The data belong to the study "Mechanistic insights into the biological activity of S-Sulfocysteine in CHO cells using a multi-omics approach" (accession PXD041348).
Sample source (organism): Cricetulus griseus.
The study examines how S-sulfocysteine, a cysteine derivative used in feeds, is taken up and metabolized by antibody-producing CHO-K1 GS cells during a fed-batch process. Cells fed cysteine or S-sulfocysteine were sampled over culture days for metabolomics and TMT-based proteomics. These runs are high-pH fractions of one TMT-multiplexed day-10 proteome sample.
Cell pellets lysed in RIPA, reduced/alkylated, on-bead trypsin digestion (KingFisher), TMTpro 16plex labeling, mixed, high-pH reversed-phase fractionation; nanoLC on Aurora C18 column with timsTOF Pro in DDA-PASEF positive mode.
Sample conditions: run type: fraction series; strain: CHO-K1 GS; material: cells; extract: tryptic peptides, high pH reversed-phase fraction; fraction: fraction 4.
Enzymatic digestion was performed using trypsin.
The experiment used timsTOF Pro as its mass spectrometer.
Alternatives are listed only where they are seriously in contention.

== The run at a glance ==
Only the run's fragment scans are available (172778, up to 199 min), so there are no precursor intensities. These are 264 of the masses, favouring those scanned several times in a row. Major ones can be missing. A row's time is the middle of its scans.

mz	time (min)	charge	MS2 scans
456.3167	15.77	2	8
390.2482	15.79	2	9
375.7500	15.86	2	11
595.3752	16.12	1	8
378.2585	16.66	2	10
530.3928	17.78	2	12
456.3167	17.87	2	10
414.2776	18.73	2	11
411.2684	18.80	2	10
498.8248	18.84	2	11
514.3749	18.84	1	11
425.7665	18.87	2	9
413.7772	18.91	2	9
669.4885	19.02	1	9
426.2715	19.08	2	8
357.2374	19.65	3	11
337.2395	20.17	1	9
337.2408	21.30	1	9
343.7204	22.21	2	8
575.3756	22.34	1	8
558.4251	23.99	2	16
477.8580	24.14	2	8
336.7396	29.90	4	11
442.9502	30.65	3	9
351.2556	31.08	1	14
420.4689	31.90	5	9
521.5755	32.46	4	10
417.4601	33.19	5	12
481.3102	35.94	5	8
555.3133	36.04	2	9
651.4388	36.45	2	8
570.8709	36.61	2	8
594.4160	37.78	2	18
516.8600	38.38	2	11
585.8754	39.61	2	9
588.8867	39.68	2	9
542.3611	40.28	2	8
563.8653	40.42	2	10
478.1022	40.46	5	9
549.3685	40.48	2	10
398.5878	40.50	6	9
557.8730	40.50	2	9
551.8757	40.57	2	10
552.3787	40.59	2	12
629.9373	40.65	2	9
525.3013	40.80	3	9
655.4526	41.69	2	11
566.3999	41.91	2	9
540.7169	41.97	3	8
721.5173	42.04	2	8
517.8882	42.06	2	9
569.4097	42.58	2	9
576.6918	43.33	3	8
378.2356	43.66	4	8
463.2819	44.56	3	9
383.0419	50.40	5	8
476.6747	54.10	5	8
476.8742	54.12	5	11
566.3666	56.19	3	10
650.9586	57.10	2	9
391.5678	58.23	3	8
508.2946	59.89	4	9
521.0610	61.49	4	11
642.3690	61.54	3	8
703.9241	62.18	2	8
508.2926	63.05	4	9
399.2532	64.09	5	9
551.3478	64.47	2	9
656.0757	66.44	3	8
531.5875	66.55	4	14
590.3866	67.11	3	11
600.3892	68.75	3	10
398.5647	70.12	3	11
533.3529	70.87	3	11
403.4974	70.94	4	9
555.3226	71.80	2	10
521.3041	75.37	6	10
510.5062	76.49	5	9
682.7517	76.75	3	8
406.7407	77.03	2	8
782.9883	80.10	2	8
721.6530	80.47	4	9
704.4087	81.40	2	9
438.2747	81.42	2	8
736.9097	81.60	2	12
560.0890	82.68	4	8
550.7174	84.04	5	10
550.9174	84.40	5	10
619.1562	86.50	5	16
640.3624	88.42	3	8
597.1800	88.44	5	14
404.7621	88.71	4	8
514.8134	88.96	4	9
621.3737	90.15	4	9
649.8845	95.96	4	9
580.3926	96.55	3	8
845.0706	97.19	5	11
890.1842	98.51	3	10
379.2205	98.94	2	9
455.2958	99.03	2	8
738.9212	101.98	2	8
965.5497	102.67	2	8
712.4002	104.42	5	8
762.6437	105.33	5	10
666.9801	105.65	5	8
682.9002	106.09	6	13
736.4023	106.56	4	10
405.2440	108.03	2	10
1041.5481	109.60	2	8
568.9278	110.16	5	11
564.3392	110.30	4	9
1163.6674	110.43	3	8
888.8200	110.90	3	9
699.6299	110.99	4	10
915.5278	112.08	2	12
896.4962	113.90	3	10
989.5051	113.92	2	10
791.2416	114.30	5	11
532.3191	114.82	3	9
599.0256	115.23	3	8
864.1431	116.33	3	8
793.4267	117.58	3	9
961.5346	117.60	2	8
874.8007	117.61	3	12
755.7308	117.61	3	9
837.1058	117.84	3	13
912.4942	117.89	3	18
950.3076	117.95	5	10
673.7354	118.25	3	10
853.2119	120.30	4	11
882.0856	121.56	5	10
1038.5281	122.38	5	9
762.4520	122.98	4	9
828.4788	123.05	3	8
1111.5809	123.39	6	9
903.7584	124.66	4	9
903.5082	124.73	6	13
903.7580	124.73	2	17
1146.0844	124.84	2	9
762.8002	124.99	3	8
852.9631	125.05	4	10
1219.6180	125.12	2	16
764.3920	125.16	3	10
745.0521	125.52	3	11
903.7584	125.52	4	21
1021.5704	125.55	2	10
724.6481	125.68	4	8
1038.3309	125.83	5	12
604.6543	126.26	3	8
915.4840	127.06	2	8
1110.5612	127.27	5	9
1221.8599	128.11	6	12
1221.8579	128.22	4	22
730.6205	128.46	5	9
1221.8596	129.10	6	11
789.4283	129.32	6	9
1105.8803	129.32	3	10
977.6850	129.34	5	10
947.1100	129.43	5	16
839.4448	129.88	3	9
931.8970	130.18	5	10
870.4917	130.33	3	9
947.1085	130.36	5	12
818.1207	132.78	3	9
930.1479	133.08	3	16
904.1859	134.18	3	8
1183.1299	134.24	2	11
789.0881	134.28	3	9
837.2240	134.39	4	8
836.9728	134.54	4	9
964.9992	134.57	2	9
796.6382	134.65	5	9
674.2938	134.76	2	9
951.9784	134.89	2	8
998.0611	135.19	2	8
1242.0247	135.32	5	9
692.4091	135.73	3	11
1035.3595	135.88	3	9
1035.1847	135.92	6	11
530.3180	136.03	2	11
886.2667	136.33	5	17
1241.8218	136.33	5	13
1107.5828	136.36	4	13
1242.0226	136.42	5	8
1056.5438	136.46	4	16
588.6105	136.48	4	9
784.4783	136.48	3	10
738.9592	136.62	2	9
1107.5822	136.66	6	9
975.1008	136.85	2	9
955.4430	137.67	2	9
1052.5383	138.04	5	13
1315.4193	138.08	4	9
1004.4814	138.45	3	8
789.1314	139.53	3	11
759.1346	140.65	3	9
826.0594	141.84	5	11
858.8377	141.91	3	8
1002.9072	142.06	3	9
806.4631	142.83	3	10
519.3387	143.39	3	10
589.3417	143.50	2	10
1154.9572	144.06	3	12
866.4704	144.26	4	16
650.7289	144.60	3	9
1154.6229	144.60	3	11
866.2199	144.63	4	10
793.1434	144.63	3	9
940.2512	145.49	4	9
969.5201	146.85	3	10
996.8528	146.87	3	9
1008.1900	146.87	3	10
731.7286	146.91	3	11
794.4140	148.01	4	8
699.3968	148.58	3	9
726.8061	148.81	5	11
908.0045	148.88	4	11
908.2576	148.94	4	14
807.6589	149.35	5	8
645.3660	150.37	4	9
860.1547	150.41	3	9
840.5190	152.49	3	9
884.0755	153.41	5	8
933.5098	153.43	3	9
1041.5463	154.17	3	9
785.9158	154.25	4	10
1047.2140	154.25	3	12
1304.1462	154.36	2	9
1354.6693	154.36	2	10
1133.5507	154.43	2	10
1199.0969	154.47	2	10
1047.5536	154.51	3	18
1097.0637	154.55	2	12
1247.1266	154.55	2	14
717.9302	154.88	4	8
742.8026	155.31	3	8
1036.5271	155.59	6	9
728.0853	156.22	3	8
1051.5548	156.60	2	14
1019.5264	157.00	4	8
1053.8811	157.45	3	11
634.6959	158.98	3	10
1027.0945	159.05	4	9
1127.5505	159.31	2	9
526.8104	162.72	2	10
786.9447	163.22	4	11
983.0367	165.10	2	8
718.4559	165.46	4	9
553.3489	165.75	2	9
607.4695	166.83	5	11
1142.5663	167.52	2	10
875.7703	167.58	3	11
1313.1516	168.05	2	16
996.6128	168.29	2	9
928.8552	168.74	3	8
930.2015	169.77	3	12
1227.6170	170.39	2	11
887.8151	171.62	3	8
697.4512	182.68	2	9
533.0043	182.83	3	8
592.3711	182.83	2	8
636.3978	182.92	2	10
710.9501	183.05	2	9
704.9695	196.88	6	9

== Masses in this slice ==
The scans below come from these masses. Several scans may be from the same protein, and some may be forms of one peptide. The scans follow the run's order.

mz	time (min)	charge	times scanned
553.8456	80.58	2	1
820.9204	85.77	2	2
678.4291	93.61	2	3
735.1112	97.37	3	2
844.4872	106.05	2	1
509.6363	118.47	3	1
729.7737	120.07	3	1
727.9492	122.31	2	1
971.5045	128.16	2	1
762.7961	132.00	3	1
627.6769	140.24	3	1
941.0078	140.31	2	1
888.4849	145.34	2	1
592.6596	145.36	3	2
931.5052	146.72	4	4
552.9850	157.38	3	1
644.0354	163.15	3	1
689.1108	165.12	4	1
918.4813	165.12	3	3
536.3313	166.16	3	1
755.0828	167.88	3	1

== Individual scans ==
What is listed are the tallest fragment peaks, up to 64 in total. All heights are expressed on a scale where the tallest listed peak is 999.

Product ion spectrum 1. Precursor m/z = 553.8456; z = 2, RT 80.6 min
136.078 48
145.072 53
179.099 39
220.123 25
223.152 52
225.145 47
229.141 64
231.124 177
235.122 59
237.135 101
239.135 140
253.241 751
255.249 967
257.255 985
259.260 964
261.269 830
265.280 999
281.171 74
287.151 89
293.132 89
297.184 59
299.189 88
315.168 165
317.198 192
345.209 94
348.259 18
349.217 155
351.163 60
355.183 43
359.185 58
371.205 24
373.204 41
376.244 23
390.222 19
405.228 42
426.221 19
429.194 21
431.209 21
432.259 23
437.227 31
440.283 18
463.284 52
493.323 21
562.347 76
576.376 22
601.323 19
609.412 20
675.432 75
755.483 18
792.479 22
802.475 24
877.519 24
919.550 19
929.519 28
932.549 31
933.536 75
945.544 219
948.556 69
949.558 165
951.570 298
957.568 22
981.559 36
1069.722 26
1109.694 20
Interpretation: unassigned

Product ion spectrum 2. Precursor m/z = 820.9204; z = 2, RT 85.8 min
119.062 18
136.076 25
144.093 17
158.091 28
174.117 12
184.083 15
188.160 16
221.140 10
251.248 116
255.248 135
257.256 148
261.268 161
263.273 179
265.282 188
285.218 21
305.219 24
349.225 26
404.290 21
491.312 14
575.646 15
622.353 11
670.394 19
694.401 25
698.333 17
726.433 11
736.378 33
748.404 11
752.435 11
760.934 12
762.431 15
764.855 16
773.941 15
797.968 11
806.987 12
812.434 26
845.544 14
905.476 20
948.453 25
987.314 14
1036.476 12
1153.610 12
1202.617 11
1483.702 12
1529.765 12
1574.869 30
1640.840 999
Interpretation: [TMTpro]-VSMAPDGNGGLYR (90%)
Peak labels:
m/z 136.076: immonium Y
m/z 158.091: y1-NH3
m/z 404.290: b1
m/z 491.312: b2
m/z 622.353: b3
m/z 736.378: y7
m/z 905.476: b6
m/z 948.453: y9
m/z 1640.840: p

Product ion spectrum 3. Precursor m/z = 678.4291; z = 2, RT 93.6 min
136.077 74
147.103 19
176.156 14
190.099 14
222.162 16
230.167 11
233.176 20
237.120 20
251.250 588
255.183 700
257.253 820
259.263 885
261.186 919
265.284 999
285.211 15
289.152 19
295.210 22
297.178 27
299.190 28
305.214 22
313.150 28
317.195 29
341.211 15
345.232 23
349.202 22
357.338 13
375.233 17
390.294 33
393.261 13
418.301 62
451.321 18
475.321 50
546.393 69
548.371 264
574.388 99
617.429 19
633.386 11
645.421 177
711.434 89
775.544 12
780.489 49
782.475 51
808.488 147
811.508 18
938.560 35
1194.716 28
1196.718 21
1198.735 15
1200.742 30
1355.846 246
Interpretation: [TMTpro]-LGVAYPK[TMTpro] (99%)
Peak labels:
m/z 136.077: immonium Y
m/z 305.214: cleaved tag
m/z 418.301: b1
m/z 451.321: y1
m/z 475.321: b2
m/z 546.393: a3
m/z 548.371: y2
m/z 574.388: b3
m/z 617.429: a4
m/z 645.421: b4
m/z 711.434: y3
m/z 780.489: a5
m/z 782.475: y4
m/z 808.488: b5
m/z 938.560: y6
m/z 1355.846: p

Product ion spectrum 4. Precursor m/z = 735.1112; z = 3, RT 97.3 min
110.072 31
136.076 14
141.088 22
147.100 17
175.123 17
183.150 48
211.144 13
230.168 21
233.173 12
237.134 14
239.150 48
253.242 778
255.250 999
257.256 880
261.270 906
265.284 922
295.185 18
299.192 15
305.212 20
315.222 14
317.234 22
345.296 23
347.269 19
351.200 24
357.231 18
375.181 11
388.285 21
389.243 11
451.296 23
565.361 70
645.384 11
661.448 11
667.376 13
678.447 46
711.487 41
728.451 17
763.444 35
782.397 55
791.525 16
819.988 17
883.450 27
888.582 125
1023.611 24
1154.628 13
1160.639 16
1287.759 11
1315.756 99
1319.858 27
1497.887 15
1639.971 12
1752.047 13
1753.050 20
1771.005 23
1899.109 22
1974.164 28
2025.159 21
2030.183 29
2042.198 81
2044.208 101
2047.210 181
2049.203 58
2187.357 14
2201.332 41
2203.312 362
Interpretation: [TMTpro]-FTNDTK[TMTpro]PIINK[TMTpro] (90%)
Peak labels:
m/z 305.212: cleaved tag
m/z 565.361: y2
m/z 667.376: b3
m/z 678.447: y3
m/z 763.444: b8^2
m/z 782.397: b4
m/z 791.525: y4
m/z 819.988: b9^2
m/z 883.450: b5
m/z 888.582: y5
m/z 1287.759: a6
m/z 1315.756: b6
m/z 1752.047: y10
m/z 1753.050: y10 13C
m/z 2203.312: p

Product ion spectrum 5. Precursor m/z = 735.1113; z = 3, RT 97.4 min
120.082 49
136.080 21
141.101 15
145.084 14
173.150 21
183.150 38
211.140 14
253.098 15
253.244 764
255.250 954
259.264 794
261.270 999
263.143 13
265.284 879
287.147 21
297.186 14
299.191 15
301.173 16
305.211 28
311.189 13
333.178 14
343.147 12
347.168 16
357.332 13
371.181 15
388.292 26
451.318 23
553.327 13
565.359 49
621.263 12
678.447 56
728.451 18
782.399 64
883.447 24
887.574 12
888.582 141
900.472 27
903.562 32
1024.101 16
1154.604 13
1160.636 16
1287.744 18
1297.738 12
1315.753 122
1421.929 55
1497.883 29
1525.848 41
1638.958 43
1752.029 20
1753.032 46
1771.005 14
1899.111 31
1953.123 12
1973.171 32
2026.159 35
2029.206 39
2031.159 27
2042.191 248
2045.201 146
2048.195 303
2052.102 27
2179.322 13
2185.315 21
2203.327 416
The same precursor as scan 4 and at about the same time. Shared peaks include that scan's b4, b5, b6, y2, y3, y5 and y10.
Interpretation: [TMTpro]-FTNDTK[TMTpro]PIINK[TMTpro] (90%)
Peak labels:
m/z 120.082: immonium F
m/z 305.211: cleaved tag
m/z 451.318: y1
m/z 553.327: b2
m/z 565.359: y2
m/z 678.447: y3
m/z 782.399: b4
m/z 883.447: b5
m/z 888.582: y5
m/z 1287.744: a6
m/z 1297.738: b6-H2O
m/z 1315.753: b6
m/z 1421.929: y7
m/z 1638.958: b9
m/z 1752.029: y10
m/z 1753.032: b10
m/z 2203.327: p

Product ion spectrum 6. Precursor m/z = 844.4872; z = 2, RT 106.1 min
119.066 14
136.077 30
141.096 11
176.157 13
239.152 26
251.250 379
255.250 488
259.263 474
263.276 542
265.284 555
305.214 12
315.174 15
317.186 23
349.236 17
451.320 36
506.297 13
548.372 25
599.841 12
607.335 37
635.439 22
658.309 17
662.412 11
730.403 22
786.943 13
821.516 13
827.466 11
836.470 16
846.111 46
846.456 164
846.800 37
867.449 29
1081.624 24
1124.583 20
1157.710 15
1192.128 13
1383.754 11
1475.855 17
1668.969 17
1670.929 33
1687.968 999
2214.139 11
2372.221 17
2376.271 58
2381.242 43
Interpretation: [TMTpro]-SNTPYWAIK[TMTpro] (90%)
Peak labels:
m/z 136.077: immonium Y
m/z 305.214: cleaved tag
m/z 451.320: y1
m/z 506.297: b2
m/z 607.335: b3
m/z 635.439: y3
m/z 821.516: y4
m/z 867.449: b5
m/z 1081.624: y6
m/z 1124.583: b7
m/z 1687.968: p

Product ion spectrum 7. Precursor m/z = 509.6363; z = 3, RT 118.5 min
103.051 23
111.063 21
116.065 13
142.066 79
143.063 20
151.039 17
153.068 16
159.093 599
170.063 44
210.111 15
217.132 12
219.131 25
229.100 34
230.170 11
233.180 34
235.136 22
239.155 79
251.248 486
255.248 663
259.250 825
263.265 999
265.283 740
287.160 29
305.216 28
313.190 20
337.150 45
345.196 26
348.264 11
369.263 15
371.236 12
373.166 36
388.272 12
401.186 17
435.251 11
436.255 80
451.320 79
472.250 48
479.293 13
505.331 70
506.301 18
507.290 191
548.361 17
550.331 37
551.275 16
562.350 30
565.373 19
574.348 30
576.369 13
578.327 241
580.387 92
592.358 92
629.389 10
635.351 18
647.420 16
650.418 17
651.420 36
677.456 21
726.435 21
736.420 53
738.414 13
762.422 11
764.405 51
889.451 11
Interpretation: [TMTpro]-MAAWLAQK[TMTpro] (70%); else anything else (30%)
Peak labels:
m/z 159.093: immonium W
m/z 305.216: cleaved tag
m/z 436.255: b1
m/z 451.320: y1
m/z 479.293: a2
m/z 507.290: b2
m/z 550.331: a3
m/z 562.350: y2-NH3
m/z 578.327: b3
m/z 650.418: y3
m/z 764.405: b4

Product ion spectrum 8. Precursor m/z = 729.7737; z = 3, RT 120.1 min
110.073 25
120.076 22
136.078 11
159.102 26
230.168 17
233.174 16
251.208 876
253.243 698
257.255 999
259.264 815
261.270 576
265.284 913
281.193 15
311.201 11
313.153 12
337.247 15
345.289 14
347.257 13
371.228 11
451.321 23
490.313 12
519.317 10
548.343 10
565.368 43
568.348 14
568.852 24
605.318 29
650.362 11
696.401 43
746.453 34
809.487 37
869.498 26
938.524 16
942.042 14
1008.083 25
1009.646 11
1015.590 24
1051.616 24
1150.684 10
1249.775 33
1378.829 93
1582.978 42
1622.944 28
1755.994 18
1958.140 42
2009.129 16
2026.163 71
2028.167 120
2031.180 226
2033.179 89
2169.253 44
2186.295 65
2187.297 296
Interpretation: [TMTpro]-NADK[TMTpro]VLELMNK[TMTpro] (90%)
Peak labels:
m/z 451.321: y1
m/z 519.317: b4^2
m/z 548.343: y2-NH3
m/z 565.368: y2
m/z 568.852: b5^2
m/z 605.318: b3
m/z 696.401: y3
m/z 746.453: b8^2
m/z 809.487: y4
m/z 938.524: y5
m/z 1051.616: y6
m/z 1150.684: y7
m/z 1249.775: b6
m/z 1378.829: b7
m/z 1582.978: y8
m/z 1622.944: b9
m/z 2187.297: p

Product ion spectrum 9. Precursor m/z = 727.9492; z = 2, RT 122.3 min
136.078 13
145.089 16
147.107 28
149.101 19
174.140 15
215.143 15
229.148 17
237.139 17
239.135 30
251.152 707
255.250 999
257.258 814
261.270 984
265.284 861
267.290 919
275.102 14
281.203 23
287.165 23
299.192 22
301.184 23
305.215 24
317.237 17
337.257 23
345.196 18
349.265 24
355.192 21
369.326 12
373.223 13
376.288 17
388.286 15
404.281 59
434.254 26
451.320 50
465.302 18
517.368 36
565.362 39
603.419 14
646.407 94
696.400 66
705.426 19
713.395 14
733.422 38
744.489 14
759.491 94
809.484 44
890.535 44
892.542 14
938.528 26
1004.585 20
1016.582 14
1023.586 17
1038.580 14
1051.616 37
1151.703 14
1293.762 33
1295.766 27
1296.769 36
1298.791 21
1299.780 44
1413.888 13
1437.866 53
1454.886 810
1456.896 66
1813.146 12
Relative to scan 8, this peptide measures about 732.42 Da lighter. The peaks in common include that scan's y1, y2, y3, y4, y5 and y6. Moved by the same mass: that scan's b6 to 517.368 (b2 here), b7 to 646.407 (b3 here), b9 to 890.535 (b5 here).
Interpretation: [TMTpro]-VLELMNK[TMTpro] (90%)
Peak labels:
m/z 305.215: cleaved tag
m/z 376.288: a1
m/z 404.281: b1
m/z 451.320: y1
m/z 517.368: b2
m/z 565.362: y2
m/z 646.407: b3
m/z 696.400: y3
m/z 759.491: b4
m/z 809.484: y4
m/z 890.535: b5
m/z 938.528: y5
m/z 1004.585: b6
m/z 1051.616: y6
m/z 1454.886: p

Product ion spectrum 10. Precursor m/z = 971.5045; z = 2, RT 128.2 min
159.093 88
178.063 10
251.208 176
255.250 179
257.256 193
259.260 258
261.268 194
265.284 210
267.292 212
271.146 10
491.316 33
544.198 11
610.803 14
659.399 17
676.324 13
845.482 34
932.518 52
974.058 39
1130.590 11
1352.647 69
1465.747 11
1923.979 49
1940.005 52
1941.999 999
Interpretation: [TMTpro]-TWFQEYMNSK[TMTpro] (60%); else anything else (40%)
Peak labels:
m/z 159.093: immonium W
m/z 1941.999: p

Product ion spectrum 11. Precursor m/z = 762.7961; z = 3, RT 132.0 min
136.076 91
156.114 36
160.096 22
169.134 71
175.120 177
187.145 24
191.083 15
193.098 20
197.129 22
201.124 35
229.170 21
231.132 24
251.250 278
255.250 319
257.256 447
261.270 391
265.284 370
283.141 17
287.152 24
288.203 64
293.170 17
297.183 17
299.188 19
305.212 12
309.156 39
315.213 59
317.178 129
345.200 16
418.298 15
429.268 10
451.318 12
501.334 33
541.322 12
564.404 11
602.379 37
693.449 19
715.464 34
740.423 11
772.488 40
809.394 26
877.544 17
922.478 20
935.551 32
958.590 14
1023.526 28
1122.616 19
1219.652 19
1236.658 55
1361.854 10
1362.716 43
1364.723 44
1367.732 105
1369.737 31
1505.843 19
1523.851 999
Interpretation: [TMTpro]-LLSPVVPQISAPQSNK[TMTpro] (20%); else [TMTpro]-LK[TMTpro]QEQEDLELK[TMTpro] at M+1 (15%); else anything else (65%)
The fragments do not clearly separate these candidates.
Peak labels under the best match:
m/z 305.212: cleaved tag
m/z 418.298: b1
m/z 451.318: y1
m/z 715.464: b4
Likely also present: [TMTpro]-PVTLGYWDIR, charge 2, m/z 762.43; its peaks: y1 175.120, y2 288.203, b2 501.334, b3 602.379, b5 772.488, y6 809.394, y7 922.478, b6 935.551, y8 1023.526, b8 1236.658

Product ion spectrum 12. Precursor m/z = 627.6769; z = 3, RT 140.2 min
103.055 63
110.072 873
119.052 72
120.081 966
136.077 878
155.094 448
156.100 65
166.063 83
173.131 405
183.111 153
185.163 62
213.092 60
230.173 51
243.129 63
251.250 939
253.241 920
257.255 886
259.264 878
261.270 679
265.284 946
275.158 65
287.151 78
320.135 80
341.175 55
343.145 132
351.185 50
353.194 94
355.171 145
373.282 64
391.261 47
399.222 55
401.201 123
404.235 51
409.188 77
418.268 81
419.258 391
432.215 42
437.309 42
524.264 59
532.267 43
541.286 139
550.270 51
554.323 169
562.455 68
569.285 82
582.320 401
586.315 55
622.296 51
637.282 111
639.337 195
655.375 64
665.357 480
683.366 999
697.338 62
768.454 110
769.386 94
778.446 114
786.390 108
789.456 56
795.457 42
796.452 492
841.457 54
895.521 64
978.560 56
Interpretation: [TMTpro]-NYTLVTVFGNLHQA (99%)
Peak labels:
m/z 110.072: immonium H
m/z 120.081: immonium F
m/z 136.077: immonium Y
m/z 355.171: y3
m/z 391.261: a1
m/z 419.258: b1
m/z 554.323: a2
m/z 582.320: b2
m/z 622.296: y6-NH3
m/z 655.375: a3
m/z 665.357: b3-H2O
m/z 683.366: b3
m/z 768.454: a4
m/z 778.446: b4-H2O
m/z 786.390: y7
m/z 796.452: b4
m/z 895.521: b5
m/z 978.560: b6-H2O

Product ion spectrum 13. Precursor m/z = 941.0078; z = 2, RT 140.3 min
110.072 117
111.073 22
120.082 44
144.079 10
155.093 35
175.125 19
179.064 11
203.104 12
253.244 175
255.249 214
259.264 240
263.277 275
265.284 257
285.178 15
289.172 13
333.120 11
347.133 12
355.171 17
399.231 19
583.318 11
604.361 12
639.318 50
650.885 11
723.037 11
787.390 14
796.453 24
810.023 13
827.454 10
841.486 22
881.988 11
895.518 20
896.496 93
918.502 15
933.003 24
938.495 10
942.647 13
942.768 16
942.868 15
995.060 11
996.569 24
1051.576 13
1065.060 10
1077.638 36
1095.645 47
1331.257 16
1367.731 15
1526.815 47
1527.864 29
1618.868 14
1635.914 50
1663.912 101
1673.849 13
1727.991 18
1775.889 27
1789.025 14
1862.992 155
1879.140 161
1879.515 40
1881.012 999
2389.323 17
The same neutral mass as scan 12, at another charge and at about the same time. The peaks in common include that scan's b4, b5 and y3.
Interpretation: [TMTpro]-NYTLVTVFGNLHQA (90%)
Peak labels:
m/z 110.072: immonium H
m/z 120.082: immonium F
m/z 355.171: y3
m/z 639.318: y6
m/z 796.453: b4
m/z 895.518: b5
m/z 896.496: b13^2
m/z 996.569: b6
m/z 1077.638: b7-H2O
m/z 1095.645: b7
m/z 1635.914: a12
m/z 1663.912: b12
m/z 1881.012: p

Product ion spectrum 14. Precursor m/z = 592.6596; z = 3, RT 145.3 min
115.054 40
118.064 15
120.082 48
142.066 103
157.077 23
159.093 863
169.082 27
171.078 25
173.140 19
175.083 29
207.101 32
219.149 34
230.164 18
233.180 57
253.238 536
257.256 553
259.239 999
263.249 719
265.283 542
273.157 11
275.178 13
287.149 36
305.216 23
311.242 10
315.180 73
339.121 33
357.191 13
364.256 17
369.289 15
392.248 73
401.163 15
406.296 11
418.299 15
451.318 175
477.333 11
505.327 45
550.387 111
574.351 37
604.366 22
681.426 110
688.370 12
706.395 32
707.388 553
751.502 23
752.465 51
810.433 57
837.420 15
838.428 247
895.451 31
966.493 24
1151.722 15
Interpretation: [TMTpro]-SISDMWAMVK[TMTpro] (99%)
Peak labels:
m/z 159.093: immonium W
m/z 305.216: cleaved tag
m/z 392.248: b1
m/z 451.318: y1
m/z 477.333: a2
m/z 505.327: b2
m/z 550.387: y2
m/z 574.351: b3-H2O
m/z 681.426: y3
m/z 707.388: b4
m/z 752.465: y4
m/z 810.433: a5
m/z 838.428: b5

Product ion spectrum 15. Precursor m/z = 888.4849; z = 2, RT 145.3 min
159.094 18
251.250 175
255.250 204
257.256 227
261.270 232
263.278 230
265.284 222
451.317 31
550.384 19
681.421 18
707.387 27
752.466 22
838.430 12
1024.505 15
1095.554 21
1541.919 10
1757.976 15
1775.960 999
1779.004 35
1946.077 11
The same neutral mass as scan 14, in a different charge state and at about the same time. Shared peaks include that scan's b4, b5, y1, y2, y3 and y4.
Interpretation: [TMTpro]-SISDMWAMVK[TMTpro] (90%)
Peak labels:
m/z 159.094: immonium W
m/z 451.317: y1
m/z 550.384: y2
m/z 681.421: y3
m/z 707.387: b4
m/z 752.466: y4
m/z 838.430: b5
m/z 1024.505: b6
m/z 1095.554: b7
m/z 1775.960: p

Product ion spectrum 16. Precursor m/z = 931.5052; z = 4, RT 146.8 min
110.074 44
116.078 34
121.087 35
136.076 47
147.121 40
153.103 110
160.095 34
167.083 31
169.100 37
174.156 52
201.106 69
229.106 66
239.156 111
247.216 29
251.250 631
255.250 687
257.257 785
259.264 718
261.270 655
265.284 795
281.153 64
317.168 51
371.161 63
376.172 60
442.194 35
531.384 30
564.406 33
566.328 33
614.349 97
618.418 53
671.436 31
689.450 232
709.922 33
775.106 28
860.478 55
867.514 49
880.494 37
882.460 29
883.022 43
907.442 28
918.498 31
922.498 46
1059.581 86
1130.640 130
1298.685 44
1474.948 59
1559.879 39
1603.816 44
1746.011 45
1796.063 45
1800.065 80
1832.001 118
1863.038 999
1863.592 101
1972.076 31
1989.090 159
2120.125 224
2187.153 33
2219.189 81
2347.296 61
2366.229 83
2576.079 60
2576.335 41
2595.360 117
Interpretation: no confident match

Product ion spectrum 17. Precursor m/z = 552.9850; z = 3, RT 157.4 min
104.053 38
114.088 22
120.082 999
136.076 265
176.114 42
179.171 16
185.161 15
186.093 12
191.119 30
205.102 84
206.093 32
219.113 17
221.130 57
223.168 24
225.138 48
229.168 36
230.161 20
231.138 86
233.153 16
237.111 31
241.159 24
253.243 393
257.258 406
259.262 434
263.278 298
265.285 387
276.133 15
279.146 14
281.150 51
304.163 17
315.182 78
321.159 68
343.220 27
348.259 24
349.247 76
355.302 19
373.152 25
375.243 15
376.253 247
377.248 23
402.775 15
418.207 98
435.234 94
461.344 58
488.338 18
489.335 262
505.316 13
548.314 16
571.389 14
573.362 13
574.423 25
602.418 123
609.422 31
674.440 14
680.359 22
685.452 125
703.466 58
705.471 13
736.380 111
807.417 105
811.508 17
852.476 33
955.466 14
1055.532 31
Interpretation: [TMTpro]-ALITFAGMIPYR (99%)
Peak labels:
m/z 104.053: immonium M
m/z 120.082: immonium F
m/z 136.076: immonium Y
m/z 191.119: internal FA-CO
m/z 219.113: internal FA
m/z 276.133: internal FAG
m/z 321.159: y2-NH3
m/z 348.259: a1
m/z 376.253: b1
m/z 418.207: y3-NH3
m/z 435.234: y3
m/z 461.344: a2
m/z 489.335: b2
m/z 548.314: y4
m/z 574.423: a3
m/z 602.418: b3
m/z 685.452: b4-H2O
m/z 703.466: b4
m/z 736.380: y6
m/z 807.417: y7
m/z 1055.532: y9

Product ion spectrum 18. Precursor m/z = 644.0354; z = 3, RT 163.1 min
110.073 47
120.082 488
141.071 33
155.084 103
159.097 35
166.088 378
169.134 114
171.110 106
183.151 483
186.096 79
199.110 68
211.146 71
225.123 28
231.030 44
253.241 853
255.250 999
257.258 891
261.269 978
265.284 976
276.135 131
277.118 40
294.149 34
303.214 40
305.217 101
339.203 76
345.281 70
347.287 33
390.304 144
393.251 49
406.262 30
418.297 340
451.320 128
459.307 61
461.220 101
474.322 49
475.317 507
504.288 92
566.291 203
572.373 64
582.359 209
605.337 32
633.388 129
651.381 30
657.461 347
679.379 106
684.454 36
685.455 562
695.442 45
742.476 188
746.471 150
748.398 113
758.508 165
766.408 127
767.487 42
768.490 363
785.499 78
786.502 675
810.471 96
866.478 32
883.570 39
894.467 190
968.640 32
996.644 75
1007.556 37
Interpretation: [TMTpro]-TC[Carbamidomethyl]LSQLLDIMK[TMTpro] (90%)
Peak labels:
m/z 305.217: cleaved tag
m/z 406.262: b1
m/z 451.320: y1
m/z 566.291: b2
m/z 582.359: y2
m/z 651.381: a3
m/z 679.379: b3
m/z 695.442: y3
m/z 748.398: b4-H2O
m/z 766.408: b4
m/z 810.471: y4
m/z 866.478: a5
m/z 894.467: b5
m/z 1007.556: b6

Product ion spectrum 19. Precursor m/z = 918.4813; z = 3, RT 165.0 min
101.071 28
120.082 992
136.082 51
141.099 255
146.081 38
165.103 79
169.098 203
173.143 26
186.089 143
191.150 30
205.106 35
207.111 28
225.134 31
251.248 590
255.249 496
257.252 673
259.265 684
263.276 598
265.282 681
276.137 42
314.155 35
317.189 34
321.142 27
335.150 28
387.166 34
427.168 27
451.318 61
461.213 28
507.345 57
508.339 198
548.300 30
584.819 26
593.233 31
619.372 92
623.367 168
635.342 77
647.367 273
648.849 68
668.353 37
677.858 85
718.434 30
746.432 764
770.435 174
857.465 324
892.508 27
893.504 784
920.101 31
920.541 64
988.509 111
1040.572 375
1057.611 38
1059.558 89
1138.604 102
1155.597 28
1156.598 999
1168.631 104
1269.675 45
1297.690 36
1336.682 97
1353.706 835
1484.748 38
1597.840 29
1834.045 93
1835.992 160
Interpretation: [TMTpro]-ENVVFFQQGMLPAMSFDGK[TMTpro] (99%)
Peak labels:
m/z 101.071: immonium Q
m/z 120.082: immonium F
m/z 169.098: internal PA
m/z 186.089: internal QG
m/z 387.166: internal PAMS
m/z 451.318: y1
m/z 461.213: internal FQQG
m/z 508.339: y2
m/z 548.300: b2
m/z 619.372: a3
m/z 623.367: y3
m/z 635.342: y9^2
m/z 647.367: b3
m/z 746.432: b4
m/z 770.435: y4
m/z 857.465: y5
m/z 893.504: b5
m/z 988.509: y6
m/z 1040.572: b6
m/z 1059.558: y7
m/z 1156.598: y8
m/z 1168.631: b7
m/z 1269.675: y9
m/z 1336.682: b9-NH3
m/z 1353.706: b9
m/z 1484.748: b10
m/z 1597.840: b11

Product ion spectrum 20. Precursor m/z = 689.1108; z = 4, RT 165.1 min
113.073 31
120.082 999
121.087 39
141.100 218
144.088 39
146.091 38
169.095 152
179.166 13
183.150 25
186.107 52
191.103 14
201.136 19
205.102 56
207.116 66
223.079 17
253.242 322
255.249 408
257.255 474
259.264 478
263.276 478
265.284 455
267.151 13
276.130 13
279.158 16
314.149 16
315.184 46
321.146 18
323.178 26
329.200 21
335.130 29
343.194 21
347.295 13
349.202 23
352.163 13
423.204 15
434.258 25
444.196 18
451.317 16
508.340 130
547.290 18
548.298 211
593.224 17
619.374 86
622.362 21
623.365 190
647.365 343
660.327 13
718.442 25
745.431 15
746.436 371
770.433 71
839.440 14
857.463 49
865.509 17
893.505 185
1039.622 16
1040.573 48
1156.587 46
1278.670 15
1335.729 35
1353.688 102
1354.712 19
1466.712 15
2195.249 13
Same neutral mass as scan 19, at another charge and at about the same time. The peaks in common include that scan's b6, b9, y1, y2, y3, y4, y5 and y8.
Interpretation: [TMTpro]-ENVVFFQQGMLPAMSFDGK[TMTpro] (99%)
Peak labels:
m/z 120.082: immonium F
m/z 121.087: immonium F 13C
m/z 141.100: internal PA-CO
m/z 169.095: internal PA
m/z 423.204: internal FFQ
m/z 434.258: b1
m/z 451.317: y1
m/z 508.340: y2
m/z 548.298: b2
m/z 619.374: a3
m/z 623.365: y3
m/z 647.365: b3
m/z 718.442: a4
m/z 746.436: b4
m/z 770.433: y4
m/z 857.463: y5
m/z 865.509: a5
m/z 893.505: b5
m/z 1040.573: b6
m/z 1156.587: y8
m/z 1278.670: b8-H2O
m/z 1353.688: b9

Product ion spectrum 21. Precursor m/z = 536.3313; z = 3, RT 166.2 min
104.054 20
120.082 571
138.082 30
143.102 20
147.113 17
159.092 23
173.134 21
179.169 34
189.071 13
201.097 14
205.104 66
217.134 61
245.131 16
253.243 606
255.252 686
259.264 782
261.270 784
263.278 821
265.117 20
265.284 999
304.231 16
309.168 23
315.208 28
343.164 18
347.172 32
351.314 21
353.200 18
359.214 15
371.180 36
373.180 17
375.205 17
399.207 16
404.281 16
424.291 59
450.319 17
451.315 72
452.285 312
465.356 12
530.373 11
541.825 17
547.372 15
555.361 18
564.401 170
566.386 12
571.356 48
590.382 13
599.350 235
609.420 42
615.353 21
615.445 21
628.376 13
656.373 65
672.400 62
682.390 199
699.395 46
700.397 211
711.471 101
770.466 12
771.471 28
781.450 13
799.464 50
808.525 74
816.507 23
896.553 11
Interpretation: [TMTpro]-FFTVPFLK[TMTpro] (99%)
Peak labels:
m/z 120.082: immonium F
m/z 424.291: a1
m/z 451.315: y1
m/z 452.285: b1
m/z 547.372: y2-NH3
m/z 564.401: y2
m/z 571.356: a2
m/z 599.350: b2
m/z 672.400: a3
m/z 682.390: b3-H2O
m/z 700.397: b3
m/z 711.471: y3
m/z 771.471: a4
m/z 781.450: b4-H2O
m/z 799.464: b4
m/z 808.525: y4

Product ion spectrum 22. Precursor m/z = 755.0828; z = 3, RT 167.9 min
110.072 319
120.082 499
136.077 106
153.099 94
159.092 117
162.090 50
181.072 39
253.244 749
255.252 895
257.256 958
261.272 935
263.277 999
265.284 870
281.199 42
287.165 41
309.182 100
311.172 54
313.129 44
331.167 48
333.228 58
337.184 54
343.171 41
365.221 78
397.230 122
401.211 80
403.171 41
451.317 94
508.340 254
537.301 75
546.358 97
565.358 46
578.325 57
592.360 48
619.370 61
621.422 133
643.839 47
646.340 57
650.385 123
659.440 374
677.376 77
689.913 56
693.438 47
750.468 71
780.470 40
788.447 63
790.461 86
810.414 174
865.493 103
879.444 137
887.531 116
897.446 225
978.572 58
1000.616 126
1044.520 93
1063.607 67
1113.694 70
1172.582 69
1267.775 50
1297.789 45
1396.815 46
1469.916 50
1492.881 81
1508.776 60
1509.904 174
Interpretation: [TMTpro]-TMLC[Carbamidomethyl]SFQILDELGK[TMTpro] (99%)
Peak labels:
m/z 120.082: immonium F
m/z 451.317: y1
m/z 508.340: y2
m/z 537.301: b2
m/z 621.422: y3
m/z 650.385: b3
m/z 750.468: y4
m/z 810.414: b4
m/z 865.493: y5
m/z 879.444: b5-H2O
m/z 897.446: b5
m/z 978.572: y6
m/z 1044.520: b6
m/z 1172.582: b7

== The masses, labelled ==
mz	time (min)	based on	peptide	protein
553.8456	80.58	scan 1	unassigned	-
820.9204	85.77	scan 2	[TMTpro]-VSMAPDGNGGLYR	Uap1
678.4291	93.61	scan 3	[TMTpro]-LGVAYPK[TMTpro]	Uap1
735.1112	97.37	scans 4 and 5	[TMTpro]-FTNDTK[TMTpro]PIINK[TMTpro]	Nup93
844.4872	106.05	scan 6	[TMTpro]-SNTPYWAIK[TMTpro]	Ctsf
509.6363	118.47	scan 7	[TMTpro]-MAAWLAQK[TMTpro] (uncertain)	Ctsf, if the peptide is right
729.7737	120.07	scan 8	[TMTpro]-NADK[TMTpro]VLELMNK[TMTpro]	Nup93
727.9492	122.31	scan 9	[TMTpro]-VLELMNK[TMTpro]	Nup93
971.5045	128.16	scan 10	[TMTpro]-TWFQEYMNSK[TMTpro] (uncertain)	Nup93, if the peptide is right
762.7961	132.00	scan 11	[TMTpro]-LLSPVVPQISAPQSNK[TMTpro] (only a guess)	Nup93, if the peptide is right
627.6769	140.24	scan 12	[TMTpro]-NYTLVTVFGNLHQA	Nup93
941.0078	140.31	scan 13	[TMTpro]-NYTLVTVFGNLHQA	Nup93
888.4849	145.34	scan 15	[TMTpro]-SISDMWAMVK[TMTpro]	Nup93
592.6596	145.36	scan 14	[TMTpro]-SISDMWAMVK[TMTpro]	Nup93
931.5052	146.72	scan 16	unassigned	-
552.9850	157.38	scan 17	[TMTpro]-ALITFAGMIPYR	Nup93
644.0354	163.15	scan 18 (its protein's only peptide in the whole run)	[TMTpro]-TC[Carbamidomethyl]LSQLLDIMK[TMTpro]	Ccnh (rests on one peptide)
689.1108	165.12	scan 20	[TMTpro]-ENVVFFQQGMLPAMSFDGK[TMTpro]	Uap1
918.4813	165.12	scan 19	[TMTpro]-ENVVFFQQGMLPAMSFDGK[TMTpro]	Uap1
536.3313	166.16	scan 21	[TMTpro]-FFTVPFLK[TMTpro]	Uap1
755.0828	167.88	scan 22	[TMTpro]-TMLC[Carbamidomethyl]SFQILDELGK[TMTpro]	Ctsf

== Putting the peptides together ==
- Scans 2, 3, 19, 20 and 21: 4 peptides of UDP-N-acetylhexosamine pyrophosphorylase (Uap1, A0A9J7G2E2). These scans cover residues 161-167, 234-252, 261-273 and 377-384 of its 567 residues.
- Scans 4, 5, 8, 9, 12, 13, 14, 15 and 17: 6 peptides of Nuclear pore complex protein Nup93 (Nup93, A0A8C2MRW7). These scans cover residues 219-228, 268-281, 601-611, 634-644 and 791-802 of its 819 residues. Scans 10 and 11 may belong here too.
- Scans 6 and 22: 2 peptides of Cathepsin F (Ctsf, G3I4K2). These scans cover residues 105-118 and 420-428 of its 462 residues. Scan 7 may belong here too.